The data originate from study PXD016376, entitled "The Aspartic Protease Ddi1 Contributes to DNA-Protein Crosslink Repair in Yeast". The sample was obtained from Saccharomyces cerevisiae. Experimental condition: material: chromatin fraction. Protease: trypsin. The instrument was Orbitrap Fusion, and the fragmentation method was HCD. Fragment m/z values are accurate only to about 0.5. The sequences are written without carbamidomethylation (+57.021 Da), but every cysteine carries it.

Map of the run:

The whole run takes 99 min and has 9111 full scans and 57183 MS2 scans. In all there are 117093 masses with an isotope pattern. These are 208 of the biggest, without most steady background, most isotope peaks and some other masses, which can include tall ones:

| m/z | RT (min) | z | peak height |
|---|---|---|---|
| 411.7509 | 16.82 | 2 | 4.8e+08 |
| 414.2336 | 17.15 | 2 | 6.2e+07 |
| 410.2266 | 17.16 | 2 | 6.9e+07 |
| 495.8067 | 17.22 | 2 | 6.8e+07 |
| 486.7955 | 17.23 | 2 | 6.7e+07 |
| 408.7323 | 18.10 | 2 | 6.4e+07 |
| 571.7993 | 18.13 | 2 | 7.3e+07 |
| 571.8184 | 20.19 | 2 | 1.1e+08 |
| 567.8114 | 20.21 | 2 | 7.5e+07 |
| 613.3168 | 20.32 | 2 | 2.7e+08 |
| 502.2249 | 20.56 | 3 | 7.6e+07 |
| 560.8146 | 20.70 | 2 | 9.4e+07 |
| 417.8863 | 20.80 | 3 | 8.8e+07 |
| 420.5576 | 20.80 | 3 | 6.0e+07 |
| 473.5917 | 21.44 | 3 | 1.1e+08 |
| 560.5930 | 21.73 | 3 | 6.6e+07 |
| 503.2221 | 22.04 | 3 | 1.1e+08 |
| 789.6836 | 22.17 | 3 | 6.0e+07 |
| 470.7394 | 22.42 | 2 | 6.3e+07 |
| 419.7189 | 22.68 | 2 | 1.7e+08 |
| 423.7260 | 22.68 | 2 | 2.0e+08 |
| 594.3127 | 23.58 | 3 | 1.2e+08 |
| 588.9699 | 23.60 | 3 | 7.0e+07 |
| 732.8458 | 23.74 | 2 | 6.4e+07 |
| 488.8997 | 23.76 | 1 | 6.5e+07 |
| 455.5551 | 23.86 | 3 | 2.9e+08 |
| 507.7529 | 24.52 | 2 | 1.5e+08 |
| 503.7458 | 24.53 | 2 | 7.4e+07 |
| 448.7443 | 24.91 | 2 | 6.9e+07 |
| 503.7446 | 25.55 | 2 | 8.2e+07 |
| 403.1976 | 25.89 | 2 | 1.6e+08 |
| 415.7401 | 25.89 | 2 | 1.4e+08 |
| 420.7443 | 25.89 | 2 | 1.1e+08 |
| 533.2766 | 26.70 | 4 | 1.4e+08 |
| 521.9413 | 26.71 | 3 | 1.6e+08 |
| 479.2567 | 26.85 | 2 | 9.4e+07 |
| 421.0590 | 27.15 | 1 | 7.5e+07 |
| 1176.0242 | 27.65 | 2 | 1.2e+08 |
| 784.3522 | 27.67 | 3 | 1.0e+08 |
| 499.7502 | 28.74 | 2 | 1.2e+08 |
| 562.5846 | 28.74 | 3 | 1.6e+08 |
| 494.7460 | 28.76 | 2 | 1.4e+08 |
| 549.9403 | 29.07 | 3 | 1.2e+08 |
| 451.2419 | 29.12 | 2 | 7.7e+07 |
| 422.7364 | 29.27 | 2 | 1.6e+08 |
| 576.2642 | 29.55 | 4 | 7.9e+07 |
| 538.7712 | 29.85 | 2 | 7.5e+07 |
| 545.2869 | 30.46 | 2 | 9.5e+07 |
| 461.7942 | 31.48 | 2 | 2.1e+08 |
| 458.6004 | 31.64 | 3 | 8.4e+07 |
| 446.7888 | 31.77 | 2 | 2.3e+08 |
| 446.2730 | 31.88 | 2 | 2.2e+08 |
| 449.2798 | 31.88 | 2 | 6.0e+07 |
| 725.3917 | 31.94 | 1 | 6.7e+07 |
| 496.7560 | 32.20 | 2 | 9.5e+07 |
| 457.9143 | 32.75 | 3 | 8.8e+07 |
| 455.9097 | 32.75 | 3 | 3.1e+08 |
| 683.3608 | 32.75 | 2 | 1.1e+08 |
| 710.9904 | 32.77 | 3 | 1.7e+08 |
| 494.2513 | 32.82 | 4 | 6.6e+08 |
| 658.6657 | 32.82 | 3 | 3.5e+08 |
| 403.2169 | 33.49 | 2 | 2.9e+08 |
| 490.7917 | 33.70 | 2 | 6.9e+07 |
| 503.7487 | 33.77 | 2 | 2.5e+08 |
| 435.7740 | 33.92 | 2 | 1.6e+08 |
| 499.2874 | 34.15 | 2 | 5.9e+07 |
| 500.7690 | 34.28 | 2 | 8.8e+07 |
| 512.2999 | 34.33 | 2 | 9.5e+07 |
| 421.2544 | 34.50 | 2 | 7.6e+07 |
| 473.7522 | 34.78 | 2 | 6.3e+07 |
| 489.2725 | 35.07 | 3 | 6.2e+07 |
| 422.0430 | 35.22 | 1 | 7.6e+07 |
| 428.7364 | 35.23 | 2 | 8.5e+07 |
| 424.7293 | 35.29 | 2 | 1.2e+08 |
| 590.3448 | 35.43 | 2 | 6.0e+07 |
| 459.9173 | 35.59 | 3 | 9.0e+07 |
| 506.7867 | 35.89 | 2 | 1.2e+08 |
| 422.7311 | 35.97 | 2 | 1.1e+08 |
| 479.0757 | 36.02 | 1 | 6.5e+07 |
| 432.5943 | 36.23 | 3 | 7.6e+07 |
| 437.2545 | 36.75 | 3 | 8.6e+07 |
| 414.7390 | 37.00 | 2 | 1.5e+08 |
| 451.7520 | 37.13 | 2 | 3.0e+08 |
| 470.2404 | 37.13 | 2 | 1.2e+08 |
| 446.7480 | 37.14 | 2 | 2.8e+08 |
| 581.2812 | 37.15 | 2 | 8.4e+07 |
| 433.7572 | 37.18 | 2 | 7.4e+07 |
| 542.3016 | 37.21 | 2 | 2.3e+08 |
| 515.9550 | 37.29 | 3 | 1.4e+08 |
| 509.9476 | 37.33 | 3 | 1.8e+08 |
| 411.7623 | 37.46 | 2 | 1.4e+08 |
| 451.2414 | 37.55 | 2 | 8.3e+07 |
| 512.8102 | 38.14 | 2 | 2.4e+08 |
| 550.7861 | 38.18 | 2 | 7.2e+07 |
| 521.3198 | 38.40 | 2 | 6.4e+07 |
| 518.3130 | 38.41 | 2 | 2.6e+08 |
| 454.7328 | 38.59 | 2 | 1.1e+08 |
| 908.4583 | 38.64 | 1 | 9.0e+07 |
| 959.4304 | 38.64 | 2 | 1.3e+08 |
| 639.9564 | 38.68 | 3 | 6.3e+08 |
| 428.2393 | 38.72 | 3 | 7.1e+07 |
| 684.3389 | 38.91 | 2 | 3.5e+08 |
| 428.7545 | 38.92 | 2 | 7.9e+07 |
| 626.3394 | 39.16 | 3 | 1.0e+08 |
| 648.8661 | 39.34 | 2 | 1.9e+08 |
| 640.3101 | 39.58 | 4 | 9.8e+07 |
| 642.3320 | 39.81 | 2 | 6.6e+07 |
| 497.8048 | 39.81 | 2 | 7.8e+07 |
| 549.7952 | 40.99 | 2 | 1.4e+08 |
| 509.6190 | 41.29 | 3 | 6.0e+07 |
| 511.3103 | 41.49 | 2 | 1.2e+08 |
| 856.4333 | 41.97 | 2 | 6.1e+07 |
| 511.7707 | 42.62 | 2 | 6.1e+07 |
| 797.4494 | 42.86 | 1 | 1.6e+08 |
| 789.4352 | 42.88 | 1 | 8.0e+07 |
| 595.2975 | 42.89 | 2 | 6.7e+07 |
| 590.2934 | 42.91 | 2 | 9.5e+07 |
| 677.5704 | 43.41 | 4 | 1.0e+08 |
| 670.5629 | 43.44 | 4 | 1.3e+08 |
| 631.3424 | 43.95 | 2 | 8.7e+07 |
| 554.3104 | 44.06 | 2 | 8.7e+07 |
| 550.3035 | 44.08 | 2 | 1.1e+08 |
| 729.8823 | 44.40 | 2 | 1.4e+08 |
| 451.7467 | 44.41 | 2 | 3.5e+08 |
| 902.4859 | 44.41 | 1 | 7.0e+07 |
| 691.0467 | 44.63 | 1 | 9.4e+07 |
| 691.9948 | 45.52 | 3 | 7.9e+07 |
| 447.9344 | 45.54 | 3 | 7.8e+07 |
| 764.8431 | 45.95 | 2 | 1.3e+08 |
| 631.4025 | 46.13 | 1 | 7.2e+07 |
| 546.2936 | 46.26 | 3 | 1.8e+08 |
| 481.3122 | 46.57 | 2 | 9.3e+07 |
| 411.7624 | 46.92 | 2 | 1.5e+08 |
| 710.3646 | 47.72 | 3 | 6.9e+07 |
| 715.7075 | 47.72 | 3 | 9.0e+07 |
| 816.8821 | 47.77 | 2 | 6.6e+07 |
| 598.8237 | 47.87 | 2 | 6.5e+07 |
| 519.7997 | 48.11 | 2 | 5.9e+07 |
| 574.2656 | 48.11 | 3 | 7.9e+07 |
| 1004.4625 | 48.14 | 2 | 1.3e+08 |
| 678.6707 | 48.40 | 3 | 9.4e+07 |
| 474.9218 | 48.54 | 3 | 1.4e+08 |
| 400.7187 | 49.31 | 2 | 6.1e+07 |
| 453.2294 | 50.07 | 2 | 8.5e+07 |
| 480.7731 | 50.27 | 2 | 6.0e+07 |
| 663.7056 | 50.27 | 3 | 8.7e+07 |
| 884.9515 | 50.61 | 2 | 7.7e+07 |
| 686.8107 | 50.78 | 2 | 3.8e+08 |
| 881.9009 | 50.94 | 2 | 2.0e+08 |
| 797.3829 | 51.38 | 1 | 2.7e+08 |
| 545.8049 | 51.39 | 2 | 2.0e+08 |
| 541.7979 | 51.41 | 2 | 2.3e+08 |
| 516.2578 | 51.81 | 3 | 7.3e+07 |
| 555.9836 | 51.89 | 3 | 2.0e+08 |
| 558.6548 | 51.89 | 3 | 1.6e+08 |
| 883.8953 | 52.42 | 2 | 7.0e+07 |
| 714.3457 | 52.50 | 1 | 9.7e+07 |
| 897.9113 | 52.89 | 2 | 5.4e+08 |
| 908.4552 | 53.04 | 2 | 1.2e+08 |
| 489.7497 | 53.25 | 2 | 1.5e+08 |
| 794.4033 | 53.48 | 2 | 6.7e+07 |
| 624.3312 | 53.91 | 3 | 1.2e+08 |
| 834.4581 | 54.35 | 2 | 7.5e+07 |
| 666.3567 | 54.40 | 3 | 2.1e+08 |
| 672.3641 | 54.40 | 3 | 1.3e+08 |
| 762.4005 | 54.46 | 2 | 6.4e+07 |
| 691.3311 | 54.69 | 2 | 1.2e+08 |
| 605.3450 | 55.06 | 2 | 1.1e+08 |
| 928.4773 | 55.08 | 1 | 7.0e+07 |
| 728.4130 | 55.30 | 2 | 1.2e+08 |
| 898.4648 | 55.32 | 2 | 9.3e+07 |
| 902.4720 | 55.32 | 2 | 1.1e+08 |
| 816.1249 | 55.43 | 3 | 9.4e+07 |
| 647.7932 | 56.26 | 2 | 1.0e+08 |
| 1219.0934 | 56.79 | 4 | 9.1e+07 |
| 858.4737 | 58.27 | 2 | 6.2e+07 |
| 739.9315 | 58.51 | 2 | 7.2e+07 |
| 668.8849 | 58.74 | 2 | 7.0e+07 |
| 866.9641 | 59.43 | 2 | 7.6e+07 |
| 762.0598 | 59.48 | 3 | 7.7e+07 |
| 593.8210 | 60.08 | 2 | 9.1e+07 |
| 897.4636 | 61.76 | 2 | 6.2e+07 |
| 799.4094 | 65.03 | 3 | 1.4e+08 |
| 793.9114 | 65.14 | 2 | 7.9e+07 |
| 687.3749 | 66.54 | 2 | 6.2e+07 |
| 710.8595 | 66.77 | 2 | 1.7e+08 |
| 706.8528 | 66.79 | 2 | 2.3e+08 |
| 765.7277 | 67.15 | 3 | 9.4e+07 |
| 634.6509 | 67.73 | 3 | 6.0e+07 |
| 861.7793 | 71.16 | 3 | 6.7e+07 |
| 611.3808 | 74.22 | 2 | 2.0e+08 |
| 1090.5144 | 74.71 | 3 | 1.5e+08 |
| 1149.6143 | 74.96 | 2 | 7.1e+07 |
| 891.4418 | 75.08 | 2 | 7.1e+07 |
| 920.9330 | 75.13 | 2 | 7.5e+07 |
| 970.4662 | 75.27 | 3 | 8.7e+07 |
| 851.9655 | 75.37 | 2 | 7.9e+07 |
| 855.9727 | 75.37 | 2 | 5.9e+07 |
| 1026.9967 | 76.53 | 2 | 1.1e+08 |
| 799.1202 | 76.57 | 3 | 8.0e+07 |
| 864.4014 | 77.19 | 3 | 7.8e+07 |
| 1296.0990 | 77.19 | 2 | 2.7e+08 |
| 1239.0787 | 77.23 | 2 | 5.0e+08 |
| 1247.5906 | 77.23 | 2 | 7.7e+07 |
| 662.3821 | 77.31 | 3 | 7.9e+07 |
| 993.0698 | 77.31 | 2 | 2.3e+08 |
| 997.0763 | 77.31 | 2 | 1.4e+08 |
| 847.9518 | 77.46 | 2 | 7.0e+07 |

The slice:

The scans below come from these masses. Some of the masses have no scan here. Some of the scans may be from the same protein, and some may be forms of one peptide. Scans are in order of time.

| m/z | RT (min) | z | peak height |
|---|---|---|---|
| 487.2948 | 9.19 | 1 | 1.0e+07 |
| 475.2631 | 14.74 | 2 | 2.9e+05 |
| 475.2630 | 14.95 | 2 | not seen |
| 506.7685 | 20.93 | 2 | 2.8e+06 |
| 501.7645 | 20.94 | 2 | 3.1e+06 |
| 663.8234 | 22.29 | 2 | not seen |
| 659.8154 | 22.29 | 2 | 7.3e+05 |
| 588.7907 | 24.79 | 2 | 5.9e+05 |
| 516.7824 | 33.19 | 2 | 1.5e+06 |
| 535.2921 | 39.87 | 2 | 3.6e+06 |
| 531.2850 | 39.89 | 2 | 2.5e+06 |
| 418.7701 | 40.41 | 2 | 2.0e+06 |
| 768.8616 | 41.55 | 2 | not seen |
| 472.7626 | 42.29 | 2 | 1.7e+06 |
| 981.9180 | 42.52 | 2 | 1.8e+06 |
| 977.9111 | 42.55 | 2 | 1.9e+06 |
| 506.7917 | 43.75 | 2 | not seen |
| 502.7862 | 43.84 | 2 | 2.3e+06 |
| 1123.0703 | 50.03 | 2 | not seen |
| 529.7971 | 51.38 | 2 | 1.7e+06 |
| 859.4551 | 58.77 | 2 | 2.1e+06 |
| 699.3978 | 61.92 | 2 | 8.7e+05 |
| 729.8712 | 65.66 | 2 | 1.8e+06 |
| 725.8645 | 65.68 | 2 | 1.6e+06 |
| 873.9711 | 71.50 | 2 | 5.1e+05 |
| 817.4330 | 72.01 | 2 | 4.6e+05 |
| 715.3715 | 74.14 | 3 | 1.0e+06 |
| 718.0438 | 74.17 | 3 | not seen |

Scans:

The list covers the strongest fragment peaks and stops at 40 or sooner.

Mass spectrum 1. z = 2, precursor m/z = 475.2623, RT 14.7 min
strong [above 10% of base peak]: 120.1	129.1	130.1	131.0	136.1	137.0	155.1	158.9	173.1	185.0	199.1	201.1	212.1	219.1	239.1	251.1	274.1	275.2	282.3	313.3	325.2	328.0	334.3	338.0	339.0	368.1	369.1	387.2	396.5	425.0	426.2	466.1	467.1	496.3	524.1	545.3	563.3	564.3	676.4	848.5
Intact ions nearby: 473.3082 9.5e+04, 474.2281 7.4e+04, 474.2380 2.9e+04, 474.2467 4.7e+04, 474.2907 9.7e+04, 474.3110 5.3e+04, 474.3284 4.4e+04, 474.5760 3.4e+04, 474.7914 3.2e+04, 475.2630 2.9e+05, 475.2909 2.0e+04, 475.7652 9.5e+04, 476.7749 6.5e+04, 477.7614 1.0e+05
Fragment matches: 131.0: a_2 | 137.0: y_1-H2O | 155.1: y_1 | 158.9: b_2 | 212.1: y_2 | 274.1: b_3 | 282.3: y_5++ | 313.3: b_6++ | 325.2: y_3 | 339.0: y_6++ | 369.1: b_4-H2O | 387.2: b_4 | 396.5: y_7++ | 425.0: y_8++ | 466.1: parent-H2O++ | 524.1: b_5 | 563.3: y_5 | 564.3: y_5 M+1 | 676.4: y_6 | 848.5: y_8
Top candidate: TGDIHTLGK(+8.01) 0.99

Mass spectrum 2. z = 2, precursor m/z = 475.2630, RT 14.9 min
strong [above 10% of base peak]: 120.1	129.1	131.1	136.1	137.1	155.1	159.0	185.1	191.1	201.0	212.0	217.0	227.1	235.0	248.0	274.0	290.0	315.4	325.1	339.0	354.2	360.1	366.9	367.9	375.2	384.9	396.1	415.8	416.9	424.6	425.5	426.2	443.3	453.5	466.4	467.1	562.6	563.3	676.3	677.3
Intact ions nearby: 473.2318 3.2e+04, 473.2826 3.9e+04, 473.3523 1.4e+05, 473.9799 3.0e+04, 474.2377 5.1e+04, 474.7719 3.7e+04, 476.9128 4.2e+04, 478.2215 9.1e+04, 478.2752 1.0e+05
Same precursor as scan 1 and at about the same time. Recurring here: that scan's b_2, b_3, y_1, y_2, y_3, y_5, y_6 and y_8++.
Fragment matches: 131.1: a_2 | 137.1: y_1-H2O | 155.1: y_1 | 159.0: b_2 | 212.0: y_2 | 274.0: b_3 | 325.1: y_3 | 424.6: y_8++ | 426.2: y_4 | 466.4: parent-H2O++ | 563.3: y_5 | 676.3: y_6 | 677.3: y_6 M+1
Top candidate: TGDIHTLGK(+8.01) 0.99

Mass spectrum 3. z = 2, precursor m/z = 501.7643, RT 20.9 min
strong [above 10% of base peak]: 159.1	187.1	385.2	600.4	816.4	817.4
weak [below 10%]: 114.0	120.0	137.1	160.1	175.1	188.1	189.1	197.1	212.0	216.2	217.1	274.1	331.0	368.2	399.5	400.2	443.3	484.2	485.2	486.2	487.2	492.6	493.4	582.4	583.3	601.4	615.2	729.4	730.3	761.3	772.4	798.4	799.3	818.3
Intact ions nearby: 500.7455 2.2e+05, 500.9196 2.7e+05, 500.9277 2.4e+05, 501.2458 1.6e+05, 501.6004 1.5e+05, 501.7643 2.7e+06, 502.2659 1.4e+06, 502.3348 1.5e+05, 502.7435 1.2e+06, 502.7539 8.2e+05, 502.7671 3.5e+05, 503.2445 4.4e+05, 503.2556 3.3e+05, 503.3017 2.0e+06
Fragment matches: 159.1: a_2 | 175.1: y_1 | 187.1: b_2 | 274.1: b_3 | 368.2: y_3-NH3 | 385.2: y_3 | 486.2: y_4 | 487.2: y_4 M+1 | 492.6: parent-H2O++ | 582.4: y_5-H2O | 600.4: y_5 | 601.4: y_5 M+1 | 729.4: y_6 | 730.3: y_6 M+1 | 798.4: y_7-H2O | 799.3: y_7-NH3 | 816.4: y_7 | 817.4: y_7 M+1
Top candidate: SVSENTPIR 0.99

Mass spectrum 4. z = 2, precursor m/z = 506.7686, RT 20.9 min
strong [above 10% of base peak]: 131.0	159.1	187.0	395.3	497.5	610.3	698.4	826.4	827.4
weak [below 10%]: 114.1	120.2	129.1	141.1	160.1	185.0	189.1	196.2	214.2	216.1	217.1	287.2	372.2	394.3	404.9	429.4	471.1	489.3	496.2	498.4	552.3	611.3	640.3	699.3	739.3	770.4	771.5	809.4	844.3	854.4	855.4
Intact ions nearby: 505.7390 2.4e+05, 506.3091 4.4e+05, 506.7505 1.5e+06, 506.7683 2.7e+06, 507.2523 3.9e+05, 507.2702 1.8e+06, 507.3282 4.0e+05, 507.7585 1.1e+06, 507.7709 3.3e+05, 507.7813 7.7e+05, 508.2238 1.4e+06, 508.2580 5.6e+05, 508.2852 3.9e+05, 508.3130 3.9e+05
Compared with scan 3, the neutral mass is about 10.01 Da heavier. Shared peaks include scan 3's b_2. Shifted by that mass: that scan's y_1 to 185.0, y_3 to 395.3, y_4 to 496.2, y_5 to 610.3, y_6 to 739.3.
Fragment matches: 159.1: a_2 | 185.0: y_1 | 187.0: b_2 | 395.3: y_3 | 496.2: y_4 | 497.5: parent-H2O++ | 610.3: y_5 | 611.3: y_5 M+1 | 698.4: b_7-NH3 | 699.3: b_7-NH3 M+1 | 739.3: y_6 | 809.4: y_7-NH3 | 826.4: y_7 | 827.4: y_7 M+1
Top candidate: SVSENTPIR(+10.01) 0.99

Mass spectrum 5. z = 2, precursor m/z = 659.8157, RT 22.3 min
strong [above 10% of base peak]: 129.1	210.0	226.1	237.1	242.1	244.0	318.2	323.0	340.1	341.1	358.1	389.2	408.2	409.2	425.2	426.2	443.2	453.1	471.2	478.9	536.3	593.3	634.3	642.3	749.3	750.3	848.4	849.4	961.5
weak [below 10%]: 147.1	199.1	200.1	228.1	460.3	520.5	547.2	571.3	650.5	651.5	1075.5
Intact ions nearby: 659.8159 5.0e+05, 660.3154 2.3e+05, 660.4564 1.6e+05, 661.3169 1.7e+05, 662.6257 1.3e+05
Fragment matches: 129.1: y_1-H2O | 147.1: y_1 | 226.1: b_2-H2O | 244.0: b_2 | 318.2: y_3 | 340.1: b_3-H2O | 358.1: b_3 | 389.2: y_4 | 443.2: a_4 or y_5-NH3 | 453.1: b_4-H2O | 460.3: y_5 | 471.2: b_4 | 547.2: y_6 | 634.3: y_7 | 749.3: y_8 | 750.3: y_8 M+1 | 848.4: y_9 | 849.4: y_9 M+1 | 961.5: y_10 | 1075.5: y_11
Top candidate: ENNIVDSSAAGNK 0.99

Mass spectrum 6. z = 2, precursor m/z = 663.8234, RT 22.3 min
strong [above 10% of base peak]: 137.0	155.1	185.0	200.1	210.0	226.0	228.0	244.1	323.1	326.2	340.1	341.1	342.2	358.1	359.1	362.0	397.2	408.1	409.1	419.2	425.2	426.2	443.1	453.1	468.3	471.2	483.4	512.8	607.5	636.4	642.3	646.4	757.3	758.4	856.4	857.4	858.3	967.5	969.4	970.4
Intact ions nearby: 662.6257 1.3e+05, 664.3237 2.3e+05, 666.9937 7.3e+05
Compared with scan 5, this peptide measures about 8.02 Da heavier. Shared peaks include that scan's b_2, b_3 and b_4. Moved by the same mass: that scan's y_1 to 155.1, y_3 to 326.2, y_4 to 397.2, y_5 to 468.3, y_7 to 642.3.
Fragment matches: 137.0: y_1-H2O | 155.1: y_1 | 226.0: b_2-H2O | 244.1: b_2 | 326.2: y_3 | 340.1: b_3-H2O | 358.1: b_3 | 397.2: y_4 | 443.1: a_4 | 453.1: b_4-H2O | 468.3: y_5 | 471.2: b_4 | 642.3: y_7 | 757.3: y_8 | 758.4: y_8 M+1 | 856.4: y_9 | 857.4: y_9 M+1 | 969.4: y_10
Top candidate: ENNIVDSSAAGNK(+8.01) 0.99

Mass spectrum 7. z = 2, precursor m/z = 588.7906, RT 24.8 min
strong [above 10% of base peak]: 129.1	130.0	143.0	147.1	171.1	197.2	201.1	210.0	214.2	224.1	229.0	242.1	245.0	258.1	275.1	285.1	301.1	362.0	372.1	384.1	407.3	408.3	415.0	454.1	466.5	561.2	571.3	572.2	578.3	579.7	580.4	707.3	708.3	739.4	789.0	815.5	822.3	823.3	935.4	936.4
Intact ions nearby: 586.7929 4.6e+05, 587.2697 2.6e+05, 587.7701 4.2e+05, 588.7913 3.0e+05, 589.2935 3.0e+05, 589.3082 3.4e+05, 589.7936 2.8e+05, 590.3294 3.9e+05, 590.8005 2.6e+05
Fragment matches: 129.1: y_1-H2O | 147.1: y_1 | 214.2: a_2 | 224.1: b_2-H2O | 242.1: b_2 | 275.1: y_2 | 561.2: y_5-NH3 | 571.3: a_5 | 578.3: y_5 | 579.7: parent-H2O++ | 707.3: y_6 | 708.3: y_6 M+1 | 822.3: y_7 | 823.3: y_7 M+1 | 935.4: y_8 | 936.4: y_8 M+1
Top candidate: QLLDESSEQK 0.99

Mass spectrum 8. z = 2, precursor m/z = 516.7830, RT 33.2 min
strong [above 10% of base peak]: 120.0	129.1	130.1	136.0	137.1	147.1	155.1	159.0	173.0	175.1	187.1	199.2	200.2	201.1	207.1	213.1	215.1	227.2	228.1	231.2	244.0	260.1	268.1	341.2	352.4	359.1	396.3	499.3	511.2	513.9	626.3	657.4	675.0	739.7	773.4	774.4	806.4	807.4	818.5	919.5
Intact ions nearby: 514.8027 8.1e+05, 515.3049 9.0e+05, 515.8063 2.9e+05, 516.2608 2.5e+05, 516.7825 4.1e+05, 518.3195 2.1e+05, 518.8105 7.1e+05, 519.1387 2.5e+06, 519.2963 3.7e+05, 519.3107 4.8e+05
Fragment matches: 129.1: y_1-H2O | 147.1: y_1 | 187.1: a_2 | 215.1: b_2 | 260.1: y_2 | 773.4: b_7 | 774.4: b_7 M+1 | 818.5: y_7 | 919.5: y_8
Top candidate: LTNEISDLK 0.90

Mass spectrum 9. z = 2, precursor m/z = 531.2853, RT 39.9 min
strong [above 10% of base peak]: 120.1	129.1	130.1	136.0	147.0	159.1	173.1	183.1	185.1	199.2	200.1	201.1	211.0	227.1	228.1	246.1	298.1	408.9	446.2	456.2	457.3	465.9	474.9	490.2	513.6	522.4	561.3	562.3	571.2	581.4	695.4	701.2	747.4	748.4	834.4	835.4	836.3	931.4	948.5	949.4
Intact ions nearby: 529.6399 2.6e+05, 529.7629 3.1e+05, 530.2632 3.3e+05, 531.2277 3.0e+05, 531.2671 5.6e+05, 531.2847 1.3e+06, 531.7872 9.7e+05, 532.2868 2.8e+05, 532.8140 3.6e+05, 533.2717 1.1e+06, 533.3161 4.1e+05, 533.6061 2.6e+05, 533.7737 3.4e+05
Fragment matches: 129.1: y_1-H2O | 130.1: y_1-NH3 | 147.0: y_1 | 159.1: immonium W | 211.0: b_2-NH3 | 228.1: b_2 | 246.1: y_2 | 298.1: b_3-NH3 | 446.2: y_4 | 465.9: y_8-H2O++ | 474.9: y_8++ | 522.4: parent-H2O++ | 561.3: y_5 | 562.3: y_5 M+1 | 747.4: y_6 | 748.4: y_6 M+1 | 834.4: y_7 | 931.4: y_8-NH3 | 948.5: y_8 | 949.4: y_8 M+1
Top candidate: LNSWDTVVK 0.99

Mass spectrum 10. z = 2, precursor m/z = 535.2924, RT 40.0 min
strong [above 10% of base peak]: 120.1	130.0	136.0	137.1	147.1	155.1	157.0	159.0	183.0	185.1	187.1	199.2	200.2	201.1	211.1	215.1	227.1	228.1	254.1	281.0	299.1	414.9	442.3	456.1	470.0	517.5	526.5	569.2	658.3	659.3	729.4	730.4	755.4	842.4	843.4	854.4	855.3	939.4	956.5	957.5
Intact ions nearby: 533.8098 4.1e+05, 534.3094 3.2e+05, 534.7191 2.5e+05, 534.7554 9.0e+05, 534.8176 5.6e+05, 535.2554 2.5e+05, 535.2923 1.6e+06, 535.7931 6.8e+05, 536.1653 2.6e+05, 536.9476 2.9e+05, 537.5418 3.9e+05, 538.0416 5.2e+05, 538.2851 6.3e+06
Relative to scan 9, the neutral mass is about 8.01 Da heavier. Shared peaks include that scan's b_2. Shifted by that mass: that scan's y_1 to 155.1, y_2 to 254.1, y_5 to 569.2, y_6 to 755.4, y_7 to 842.4.
Fragment matches: 137.1: y_1-H2O | 155.1: y_1 | 159.0: immonium W | 211.1: b_2-NH3 | 228.1: b_2 | 254.1: y_2 | 526.5: parent-H2O++ | 569.2: y_5 | 755.4: y_6 | 842.4: y_7 | 843.4: y_7 M+1 | 939.4: y_8-NH3 | 956.5: y_8 | 957.5: y_8 M+1
Top candidate: LNSWDTVVK(+8.01) 0.99

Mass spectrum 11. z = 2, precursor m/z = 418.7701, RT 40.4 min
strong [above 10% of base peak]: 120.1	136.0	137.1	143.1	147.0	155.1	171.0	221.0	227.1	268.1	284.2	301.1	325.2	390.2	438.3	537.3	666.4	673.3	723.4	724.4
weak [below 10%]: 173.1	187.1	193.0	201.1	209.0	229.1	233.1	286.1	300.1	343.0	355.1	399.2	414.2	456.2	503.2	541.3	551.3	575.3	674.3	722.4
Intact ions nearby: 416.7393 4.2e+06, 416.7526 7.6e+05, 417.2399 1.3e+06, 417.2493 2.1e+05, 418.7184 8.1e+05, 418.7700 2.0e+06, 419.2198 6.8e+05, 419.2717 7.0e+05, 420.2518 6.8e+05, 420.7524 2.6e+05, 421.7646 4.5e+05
Fragment matches: 143.1: a_2 | 155.1: y_1 | 171.0: b_2 | 268.1: y_2 | 300.1: b_3 | 325.2: y_3 | 399.2: b_4 | 438.3: y_4 | 537.3: y_5 | 541.3: a_6 | 551.3: b_6-H2O | 666.4: y_6 | 723.4: y_7 | 724.4: y_7 M+1
Top candidate: IGEVLGIK(+8.01) 0.99

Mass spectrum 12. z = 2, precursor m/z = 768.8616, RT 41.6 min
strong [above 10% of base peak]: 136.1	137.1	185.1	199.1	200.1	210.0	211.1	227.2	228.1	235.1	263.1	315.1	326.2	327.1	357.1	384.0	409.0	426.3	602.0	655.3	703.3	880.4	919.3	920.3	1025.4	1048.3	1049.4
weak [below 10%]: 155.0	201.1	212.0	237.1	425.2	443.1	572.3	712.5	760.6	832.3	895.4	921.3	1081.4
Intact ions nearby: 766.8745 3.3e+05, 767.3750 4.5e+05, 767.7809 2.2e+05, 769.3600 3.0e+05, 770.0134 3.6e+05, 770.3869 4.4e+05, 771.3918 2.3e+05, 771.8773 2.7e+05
Fragment matches: 136.1: immonium Y | 155.0: y_1 | 199.1: a_2 | 227.2: b_2 | 315.1: y_2 | 326.2: b_3 | 425.2: y_3-H2O | 443.1: y_3 | 572.3: y_4 | 703.3: y_5 | 712.5: y_11++ | 832.3: y_6 | 919.3: y_7 | 1048.3: y_8
Top candidate: ILVYESEMEQCK(+8.01) 0.99

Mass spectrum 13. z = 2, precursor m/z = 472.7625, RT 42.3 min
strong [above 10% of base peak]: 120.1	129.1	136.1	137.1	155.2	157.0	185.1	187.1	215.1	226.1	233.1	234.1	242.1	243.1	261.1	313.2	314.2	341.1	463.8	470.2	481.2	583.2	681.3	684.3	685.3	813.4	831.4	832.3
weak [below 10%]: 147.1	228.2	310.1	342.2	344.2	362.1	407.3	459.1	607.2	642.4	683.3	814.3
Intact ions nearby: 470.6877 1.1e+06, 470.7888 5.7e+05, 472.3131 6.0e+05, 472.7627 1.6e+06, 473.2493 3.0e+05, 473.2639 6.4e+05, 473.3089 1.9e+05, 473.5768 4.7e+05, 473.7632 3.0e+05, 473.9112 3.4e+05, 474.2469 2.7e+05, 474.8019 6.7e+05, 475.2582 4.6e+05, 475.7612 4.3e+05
Fragment matches: 120.1: immonium F | 155.2: y_1 | 226.1: y_2 | 233.1: a_2 | 261.1: b_2 | 341.1: y_3 | 344.2: b_3-H2O | 362.1: b_3 | 463.8: parent-H2O++ | 470.2: y_4 | 583.2: y_5 | 684.3: y_6 | 685.3: y_6 M+1 | 813.4: y_7-H2O | 831.4: y_7 | 832.3: y_7 M+1
Top candidate: LFTLEDAK(+8.01) 0.99

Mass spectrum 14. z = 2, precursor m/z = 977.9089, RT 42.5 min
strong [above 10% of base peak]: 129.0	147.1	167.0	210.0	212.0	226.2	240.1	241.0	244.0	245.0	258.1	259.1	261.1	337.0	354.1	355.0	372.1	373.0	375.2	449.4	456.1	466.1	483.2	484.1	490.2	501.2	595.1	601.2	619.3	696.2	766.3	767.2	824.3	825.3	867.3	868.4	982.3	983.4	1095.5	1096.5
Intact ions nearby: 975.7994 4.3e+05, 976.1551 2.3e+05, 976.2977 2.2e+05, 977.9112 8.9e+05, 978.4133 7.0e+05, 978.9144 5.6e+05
Fragment matches: 129.0: y_1-H2O | 147.1: y_1 | 240.1: b_2-H2O | 258.1: b_2 | 261.1: y_2 | 354.1: b_3-H2O | 372.1: b_3 | 375.2: y_3 | 483.2: b_4-H2O | 490.2: y_4 | 501.2: b_4 | 601.2: y_5-H2O | 619.3: y_5 | 766.3: y_6 | 767.2: y_6 M+1 | 867.3: y_7 | 868.4: y_7 M+1 | 982.3: y_8 | 983.4: y_8 M+1 | 1095.5: y_9 | 1096.5: y_9 M+1
Top candidate: EQNEETELDTFEDNNK 0.99

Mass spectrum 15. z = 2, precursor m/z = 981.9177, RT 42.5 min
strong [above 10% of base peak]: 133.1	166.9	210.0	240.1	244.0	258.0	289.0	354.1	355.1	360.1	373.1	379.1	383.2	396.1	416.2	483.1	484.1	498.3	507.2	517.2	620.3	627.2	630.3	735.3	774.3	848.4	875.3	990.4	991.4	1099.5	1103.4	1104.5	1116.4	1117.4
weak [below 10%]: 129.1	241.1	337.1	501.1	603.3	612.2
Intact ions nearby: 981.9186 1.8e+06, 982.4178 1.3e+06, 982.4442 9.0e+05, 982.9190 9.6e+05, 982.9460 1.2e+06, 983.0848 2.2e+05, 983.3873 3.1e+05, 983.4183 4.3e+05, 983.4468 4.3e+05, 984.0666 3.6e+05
Relative to scan 14, this peptide measures about 8.02 Da heavier. Recurring here: that scan's b_2 and b_4. Moved by the same mass: scan 14's y_3 to 383.2, y_4 to 498.3, y_5 to 627.2, y_6 to 774.3, y_7 to 875.3.
Fragment matches: 240.1: b_2-H2O | 258.0: b_2 | 354.1: b_3-H2O | 383.2: y_3 | 483.1: b_4-H2O | 498.3: y_4 | 501.1: b_4 | 612.2: b_5-H2O | 627.2: y_5 | 630.3: b_5 | 774.3: y_6 | 875.3: y_7 | 990.4: y_8 | 991.4: y_8 M+1 | 1103.4: y_9 | 1104.5: y_9 M+1
Top candidate: EQNEETELDTFEDNNK(+8.01) 0.99

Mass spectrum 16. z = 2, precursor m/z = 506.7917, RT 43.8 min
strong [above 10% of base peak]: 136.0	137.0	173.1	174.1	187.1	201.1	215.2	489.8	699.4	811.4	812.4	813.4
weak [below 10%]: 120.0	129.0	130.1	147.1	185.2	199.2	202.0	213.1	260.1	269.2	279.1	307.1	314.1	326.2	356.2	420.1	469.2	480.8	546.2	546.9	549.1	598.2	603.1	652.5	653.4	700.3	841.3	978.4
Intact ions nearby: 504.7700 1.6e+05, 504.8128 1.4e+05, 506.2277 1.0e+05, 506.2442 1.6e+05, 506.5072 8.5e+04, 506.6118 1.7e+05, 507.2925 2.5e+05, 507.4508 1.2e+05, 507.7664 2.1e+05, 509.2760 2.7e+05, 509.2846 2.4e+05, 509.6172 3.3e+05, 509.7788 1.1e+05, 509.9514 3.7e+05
Fragment matches: 173.1: a_2 | 201.1: b_2 | 269.2: y_2 | 314.1: b_3 | 356.2: y_3 | 469.2: y_4 | 598.2: y_5 | 699.4: y_6 | 700.3: y_6 M+1 | 812.4: y_7 | 813.4: y_7 M+1 | 841.3: b_8-NH3
Top candidate: SLLTELSNK(+8.01) 0.99

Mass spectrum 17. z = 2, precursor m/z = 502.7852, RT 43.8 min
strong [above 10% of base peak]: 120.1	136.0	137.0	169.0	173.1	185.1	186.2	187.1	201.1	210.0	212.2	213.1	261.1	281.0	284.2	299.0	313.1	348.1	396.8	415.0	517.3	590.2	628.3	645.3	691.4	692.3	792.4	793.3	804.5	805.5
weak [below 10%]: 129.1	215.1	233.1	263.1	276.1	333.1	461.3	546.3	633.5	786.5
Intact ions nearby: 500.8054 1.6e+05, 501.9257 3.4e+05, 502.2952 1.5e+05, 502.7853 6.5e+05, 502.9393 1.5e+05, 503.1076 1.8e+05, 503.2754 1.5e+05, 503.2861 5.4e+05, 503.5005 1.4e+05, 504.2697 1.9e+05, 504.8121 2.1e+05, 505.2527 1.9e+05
Against scan 16, the neutral mass is about 8.01 Da lighter. Shared peaks include that scan's b_2. Moved by the same mass: that scan's y_2 to 261.1, y_3 to 348.1, y_4 to 461.3, y_5 to 590.2, y_6 to 691.4.
Fragment matches: 129.1: y_1-H2O | 173.1: a_2 | 201.1: b_2 | 261.1: y_2 | 348.1: y_3 | 461.3: y_4 | 590.2: y_5 | 691.4: y_6 | 692.3: y_6 M+1 | 786.5: y_7-H2O | 804.5: y_7 | 805.5: y_7 M+1
Top candidate: SLLTELSNK 0.99

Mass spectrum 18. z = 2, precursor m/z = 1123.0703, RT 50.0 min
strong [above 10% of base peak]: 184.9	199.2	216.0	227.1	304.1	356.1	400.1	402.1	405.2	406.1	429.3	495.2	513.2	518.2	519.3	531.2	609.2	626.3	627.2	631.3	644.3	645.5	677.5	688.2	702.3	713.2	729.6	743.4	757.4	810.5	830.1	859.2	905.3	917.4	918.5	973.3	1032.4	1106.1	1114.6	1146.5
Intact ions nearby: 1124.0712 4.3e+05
Fragment matches: 199.2: a_2 | 227.1: b_2 | 304.1: y_2 | 356.1: b_3 | 405.2: y_3 | 406.1: y_3 M+1 | 518.2: y_4 | 519.3: y_4 M+1 | 626.3: b_6-H2O | 631.3: y_5 | 644.3: b_6 | 645.5: b_6 M+1 | 702.3: y_6 | 757.4: b_7 | 917.4: y_8 | 918.5: y_8 M+1 | 1032.4: y_9 | 1146.5: y_10
Top candidate: ILESSNIVNENDSQAIITER 0.99

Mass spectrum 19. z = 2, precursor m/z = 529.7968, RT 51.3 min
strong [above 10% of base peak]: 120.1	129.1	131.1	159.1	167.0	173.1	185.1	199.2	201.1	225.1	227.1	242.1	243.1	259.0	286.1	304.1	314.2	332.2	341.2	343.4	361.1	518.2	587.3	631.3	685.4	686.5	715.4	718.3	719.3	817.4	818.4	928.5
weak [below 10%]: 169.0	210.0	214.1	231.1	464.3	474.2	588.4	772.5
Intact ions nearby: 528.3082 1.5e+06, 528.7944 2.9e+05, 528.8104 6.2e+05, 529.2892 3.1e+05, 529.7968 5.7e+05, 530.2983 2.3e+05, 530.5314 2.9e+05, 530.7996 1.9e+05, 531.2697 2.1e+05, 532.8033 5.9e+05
Fragment matches: 120.1: immonium F | 167.0: y_1-H2O | 185.1: y_1 | 214.1: a_2 | 225.1: b_2-NH3 | 242.1: b_2 | 314.2: y_2-H2O | 332.2: y_2 | 341.2: b_3 | 518.2: y_4 | 631.3: y_5 | 718.3: y_6 | 719.3: y_6 M+1 | 817.4: y_7 | 818.4: y_7 M+1 | 928.5: y_8-NH3
Top candidate: LQVSLADFR(+10.01) 0.99

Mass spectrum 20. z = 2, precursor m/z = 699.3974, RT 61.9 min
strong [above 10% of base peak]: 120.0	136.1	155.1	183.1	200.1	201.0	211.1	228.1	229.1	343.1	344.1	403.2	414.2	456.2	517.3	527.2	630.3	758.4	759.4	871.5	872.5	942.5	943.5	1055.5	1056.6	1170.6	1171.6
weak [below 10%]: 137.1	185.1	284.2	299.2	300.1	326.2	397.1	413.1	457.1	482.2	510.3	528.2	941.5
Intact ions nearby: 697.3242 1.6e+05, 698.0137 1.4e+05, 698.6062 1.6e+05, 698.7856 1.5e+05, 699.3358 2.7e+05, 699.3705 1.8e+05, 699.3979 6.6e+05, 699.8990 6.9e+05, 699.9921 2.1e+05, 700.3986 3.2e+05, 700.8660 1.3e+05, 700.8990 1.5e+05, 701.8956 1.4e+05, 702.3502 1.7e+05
Fragment matches: 120.0: immonium F | 155.1: y_1 | 200.1: a_2 | 211.1: b_2-NH3 | 228.1: b_2 | 284.2: y_2-H2O | 326.2: b_3-NH3 | 343.1: b_3 | 403.2: y_3 | 456.2: b_4 | 510.3: b_5-NH3 | 517.3: y_4 | 527.2: b_5 | 528.2: b_5 M+1 | 630.3: y_5 | 758.4: y_7 | 759.4: y_7 M+1 | 871.5: y_8 | 872.5: y_8 M+1 | 942.5: y_9 | 943.5: y_9 M+1 | 1055.5: y_10 | 1056.6: y_10 M+1 | 1170.6: y_11 | 1171.6: y_11 M+1
Top candidate: NLDIALGAINTFK(+8.01) 0.99

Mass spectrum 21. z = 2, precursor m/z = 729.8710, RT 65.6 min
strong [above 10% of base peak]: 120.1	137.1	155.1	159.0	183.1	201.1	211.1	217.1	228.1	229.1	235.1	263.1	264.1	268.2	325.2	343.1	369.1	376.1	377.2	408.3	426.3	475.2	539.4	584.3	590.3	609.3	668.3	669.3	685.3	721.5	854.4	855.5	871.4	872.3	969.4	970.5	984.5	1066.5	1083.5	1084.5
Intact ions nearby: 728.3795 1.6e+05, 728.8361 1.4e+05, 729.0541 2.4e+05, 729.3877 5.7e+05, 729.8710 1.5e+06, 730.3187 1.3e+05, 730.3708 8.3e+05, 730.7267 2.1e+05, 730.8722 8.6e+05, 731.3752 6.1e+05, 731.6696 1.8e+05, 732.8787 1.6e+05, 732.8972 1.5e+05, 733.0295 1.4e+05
Fragment matches: 137.1: y_1-H2O | 155.1: y_1 | 159.0: immonium W | 235.1: a_2 | 263.1: b_2 | 268.2: y_2 | 369.1: y_3 | 376.1: b_3 | 408.3: y_4-H2O | 426.3: y_4 | 539.4: y_5 | 668.3: y_6 | 669.3: y_6 M+1 | 854.4: y_7 | 855.5: y_7 M+1 | 969.4: y_8 | 970.5: y_8 M+1 | 1066.5: y_9-NH3 | 1083.5: y_9 | 1084.5: y_9 M+1
Top candidate: FDINDWEIGTIK(+8.01) 0.99

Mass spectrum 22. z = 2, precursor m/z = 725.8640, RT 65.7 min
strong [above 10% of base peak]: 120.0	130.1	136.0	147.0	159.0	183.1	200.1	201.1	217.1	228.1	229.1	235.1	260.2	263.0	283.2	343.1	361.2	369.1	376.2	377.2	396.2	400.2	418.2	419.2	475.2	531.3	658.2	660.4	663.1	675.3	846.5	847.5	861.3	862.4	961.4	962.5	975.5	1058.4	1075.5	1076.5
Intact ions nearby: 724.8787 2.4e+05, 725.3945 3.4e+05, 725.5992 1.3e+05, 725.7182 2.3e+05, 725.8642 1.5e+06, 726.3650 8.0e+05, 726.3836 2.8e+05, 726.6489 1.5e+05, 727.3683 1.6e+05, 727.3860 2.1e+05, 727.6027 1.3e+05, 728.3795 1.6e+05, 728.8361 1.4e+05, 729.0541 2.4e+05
Compared with scan 21, the neutral mass is about 8.01 Da lighter. Recurring here: scan 21's b_2 and b_3. Shifted by that mass: that scan's y_1 to 147.0, y_2 to 260.2, y_3 to 361.2, y_4 to 418.2, y_5 to 531.3.
Fragment matches: 130.1: y_1-NH3 | 147.0: y_1 | 159.0: immonium W | 235.1: a_2 | 260.2: y_2 | 263.0: b_2 | 343.1: y_3-H2O | 361.2: y_3 | 376.2: b_3 | 400.2: y_4-H2O | 418.2: y_4 | 419.2: y_4 M+1 | 531.3: y_5 | 660.4: y_6 | 846.5: y_7 | 847.5: y_7 M+1 | 961.4: y_8 | 962.5: y_8 M+1 | 1058.4: y_9-NH3 | 1075.5: y_9 | 1076.5: y_9 M+1
Top candidate: FDINDWEIGTIK 0.99

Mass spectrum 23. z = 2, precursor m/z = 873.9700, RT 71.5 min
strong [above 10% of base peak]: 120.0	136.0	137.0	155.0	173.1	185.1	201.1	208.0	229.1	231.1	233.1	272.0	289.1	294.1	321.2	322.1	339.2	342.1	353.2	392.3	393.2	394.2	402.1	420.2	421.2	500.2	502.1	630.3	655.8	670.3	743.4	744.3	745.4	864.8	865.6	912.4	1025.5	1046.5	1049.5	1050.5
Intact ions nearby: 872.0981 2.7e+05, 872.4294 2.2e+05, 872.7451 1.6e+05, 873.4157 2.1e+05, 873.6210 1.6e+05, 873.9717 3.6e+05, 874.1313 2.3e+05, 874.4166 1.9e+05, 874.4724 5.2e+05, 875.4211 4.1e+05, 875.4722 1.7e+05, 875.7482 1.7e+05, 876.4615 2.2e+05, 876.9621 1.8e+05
Fragment matches: 120.0: immonium F | 136.0: immonium Y | 155.0: y_1 | 208.0: b_2-H2O | 321.2: b_3-H2O | 339.2: b_3 | 353.2: y_3 | 420.2: b_4-H2O | 500.2: y_4 | 630.3: y_5-NH3 | 655.8: y_11++ | 670.3: a_6 | 744.3: y_6 | 745.4: y_6 M+1 | 864.8: parent-H2O++ | 1049.5: y_9
Top candidate: QPLVPYSFAPFFPTK(+8.01) 0.99

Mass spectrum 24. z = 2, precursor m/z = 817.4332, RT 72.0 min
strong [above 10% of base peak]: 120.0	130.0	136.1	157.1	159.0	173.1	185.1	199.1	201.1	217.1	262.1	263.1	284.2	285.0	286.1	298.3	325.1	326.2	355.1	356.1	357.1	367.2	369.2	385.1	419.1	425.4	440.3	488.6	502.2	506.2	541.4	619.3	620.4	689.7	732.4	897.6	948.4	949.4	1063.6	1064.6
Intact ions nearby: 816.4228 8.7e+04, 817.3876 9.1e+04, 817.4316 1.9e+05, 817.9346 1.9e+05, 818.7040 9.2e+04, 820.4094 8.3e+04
Fragment matches: 120.0: immonium F | 157.1: a_2 | 159.0: immonium W | 185.1: b_2 | 263.1: y_2 | 298.3: b_3 | 367.2: b_4-H2O | 385.1: b_4 | 419.1: y_3 | 506.2: y_4 | 619.3: y_5 | 620.4: y_5 M+1 | 732.4: y_6 | 948.4: y_8 | 949.4: y_8 M+1 | 1063.6: y_9 | 1064.6: y_9 M+1
Top candidate: AILSWDESILSRPF 0.99

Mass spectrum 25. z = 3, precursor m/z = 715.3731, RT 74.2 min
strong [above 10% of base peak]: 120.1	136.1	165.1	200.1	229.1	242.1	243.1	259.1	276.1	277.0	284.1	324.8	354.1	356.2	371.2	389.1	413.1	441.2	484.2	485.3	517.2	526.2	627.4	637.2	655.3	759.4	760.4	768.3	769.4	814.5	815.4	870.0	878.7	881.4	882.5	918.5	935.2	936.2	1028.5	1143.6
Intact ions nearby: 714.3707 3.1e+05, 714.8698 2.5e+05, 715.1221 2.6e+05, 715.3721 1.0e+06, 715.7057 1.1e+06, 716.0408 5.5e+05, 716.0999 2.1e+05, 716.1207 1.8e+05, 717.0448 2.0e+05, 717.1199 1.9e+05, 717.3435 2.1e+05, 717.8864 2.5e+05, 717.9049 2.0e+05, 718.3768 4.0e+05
Fragment matches: 120.1: immonium F | 259.1: b_2-NH3 or b_4++ | 276.1: b_2 | 284.1: y_2 | 389.1: b_3 | 413.1: y_3 | 441.2: y_7++ | 517.2: b_4 | 526.2: y_4 | 637.2: y_5-H2O or y_10++ | 655.3: y_5 | 759.4: b_6 | 768.3: y_6 | 769.4: y_6 M+1 | 814.5: y_13++ | 878.7: y_14++ | 881.4: y_7 | 882.5: y_7 M+1 | 935.2: y_15++ | 1028.5: y_8 | 1143.6: y_9
Top candidate: FQLQNQLEDFILELEHK 0.99

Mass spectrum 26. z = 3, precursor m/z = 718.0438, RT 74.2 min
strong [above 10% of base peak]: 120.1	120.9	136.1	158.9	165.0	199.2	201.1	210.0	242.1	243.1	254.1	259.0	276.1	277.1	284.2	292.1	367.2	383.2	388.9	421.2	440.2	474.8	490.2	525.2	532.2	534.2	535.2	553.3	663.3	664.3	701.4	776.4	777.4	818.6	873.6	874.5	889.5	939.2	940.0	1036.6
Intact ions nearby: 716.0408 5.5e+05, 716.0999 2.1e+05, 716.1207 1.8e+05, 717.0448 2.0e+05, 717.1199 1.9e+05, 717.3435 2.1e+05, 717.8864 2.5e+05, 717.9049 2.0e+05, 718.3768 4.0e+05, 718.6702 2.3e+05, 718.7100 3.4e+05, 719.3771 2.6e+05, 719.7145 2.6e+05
Relative to scan 25, the neutral mass is about 8.01 Da heavier. Shared peaks include scan 25's b_2. Shifted by that mass: that scan's y_2 to 292.1, y_3 to 421.2, y_4 to 534.2, y_5 to 663.3, y_6 to 776.4.
Fragment matches: 120.1: immonium F | 259.0: b_2-NH3 or b_4++ | 276.1: b_2 | 292.1: y_2 | 421.2: y_3 | 534.2: y_4 | 663.3: y_5 | 664.3: y_5 M+1 | 776.4: y_6 | 777.4: y_6 M+1 | 818.6: y_13++ | 889.5: y_7 | 939.2: y_15++ | 1036.6: y_8
Top candidate: FQLQNQLEDFILELEHK(+8.01) 0.99

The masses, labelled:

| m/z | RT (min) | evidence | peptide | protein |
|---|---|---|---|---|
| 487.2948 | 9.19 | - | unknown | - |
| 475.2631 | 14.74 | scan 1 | TGDIHTLGK(+8.01) | SEC63 |
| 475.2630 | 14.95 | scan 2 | TGDIHTLGK(+8.01) | SEC63 |
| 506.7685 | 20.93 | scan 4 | SVSENTPIR(+10.01) | SAM4 |
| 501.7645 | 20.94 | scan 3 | SVSENTPIR | SAM4 |
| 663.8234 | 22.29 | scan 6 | ENNIVDSSAAGNK(+8.01) | MLP2 |
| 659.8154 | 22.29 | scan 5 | ENNIVDSSAAGNK | MLP2 |
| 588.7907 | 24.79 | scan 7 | QLLDESSEQK | MLP2 |
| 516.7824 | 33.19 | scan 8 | LTNEISDLK | MLP2 |
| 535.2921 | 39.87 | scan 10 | LNSWDTVVK(+8.01) | SAM4 (or a close relative) |
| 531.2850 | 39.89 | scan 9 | LNSWDTVVK | SAM4 (or a close relative) |
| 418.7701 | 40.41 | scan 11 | IGEVLGIK(+8.01) | SEC63 |
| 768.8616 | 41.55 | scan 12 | ILVYESEMEQCK(+8.01) | MLP2 |
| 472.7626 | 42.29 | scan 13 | LFTLEDAK(+8.01) | SEC63 |
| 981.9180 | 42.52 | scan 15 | EQNEETELDTFEDNNK(+8.01) | NOP7 |
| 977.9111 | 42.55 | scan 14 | EQNEETELDTFEDNNK | NOP7 |
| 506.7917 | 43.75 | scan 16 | SLLTELSNK(+8.01) | MLP2 |
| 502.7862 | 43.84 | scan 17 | SLLTELSNK | MLP2 |
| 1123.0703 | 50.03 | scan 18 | ILESSNIVNENDSQAIITER | MLP2 |
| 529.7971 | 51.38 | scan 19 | LQVSLADFR(+10.01) | NOP7 |
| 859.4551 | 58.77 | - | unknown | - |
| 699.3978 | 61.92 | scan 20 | NLDIALGAINTFK(+8.01) | SEC63 |
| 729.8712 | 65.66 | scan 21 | FDINDWEIGTIK(+8.01) | SEC63 |
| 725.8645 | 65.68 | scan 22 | FDINDWEIGTIK | SEC63 |
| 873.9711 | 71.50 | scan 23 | QPLVPYSFAPFFPTK(+8.01) | SEC63 |
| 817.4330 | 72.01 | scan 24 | AILSWDESILSRPF | SAM4 |
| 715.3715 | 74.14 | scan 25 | FQLQNQLEDFILELEHK | MLP2 |
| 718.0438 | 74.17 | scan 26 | FQLQNQLEDFILELEHK(+8.01) | MLP2 |

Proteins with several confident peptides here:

- Scans 1, 2, 11, 13, 20, 21, 22 and 23: 6 peptides of Protein translocation protein SEC63 (SEC63, P14906). These scans cover residues 345-357, 386-410, 494-508 and 561-572 of its 663 residues.
- Scans 3, 4, 9, 10 and 24: 3 peptides of Homocysteine S-methyltransferase 2 (SAM4, Q08985). These scans cover residues 88-96, 183-196 and 285-293 of its 325 residues. 1 of the peptides could also come from a close relative.
- Scans 5, 6, 7, 8, 12, 16, 17, 18, 25 and 26: 7 peptides of Protein MLP2 (MLP2, P40457). These scans cover residues 64-73, 382-398, 493-512, 828-836, 1229-1240, 1261-1269 and 1559-1571 of its 1679 residues.
- Scans 14, 15 and 19: 2 peptides of Pescadillo homolog (NOP7, P53261). These scans cover residues 25-33 and 325-340 of its 605 residues.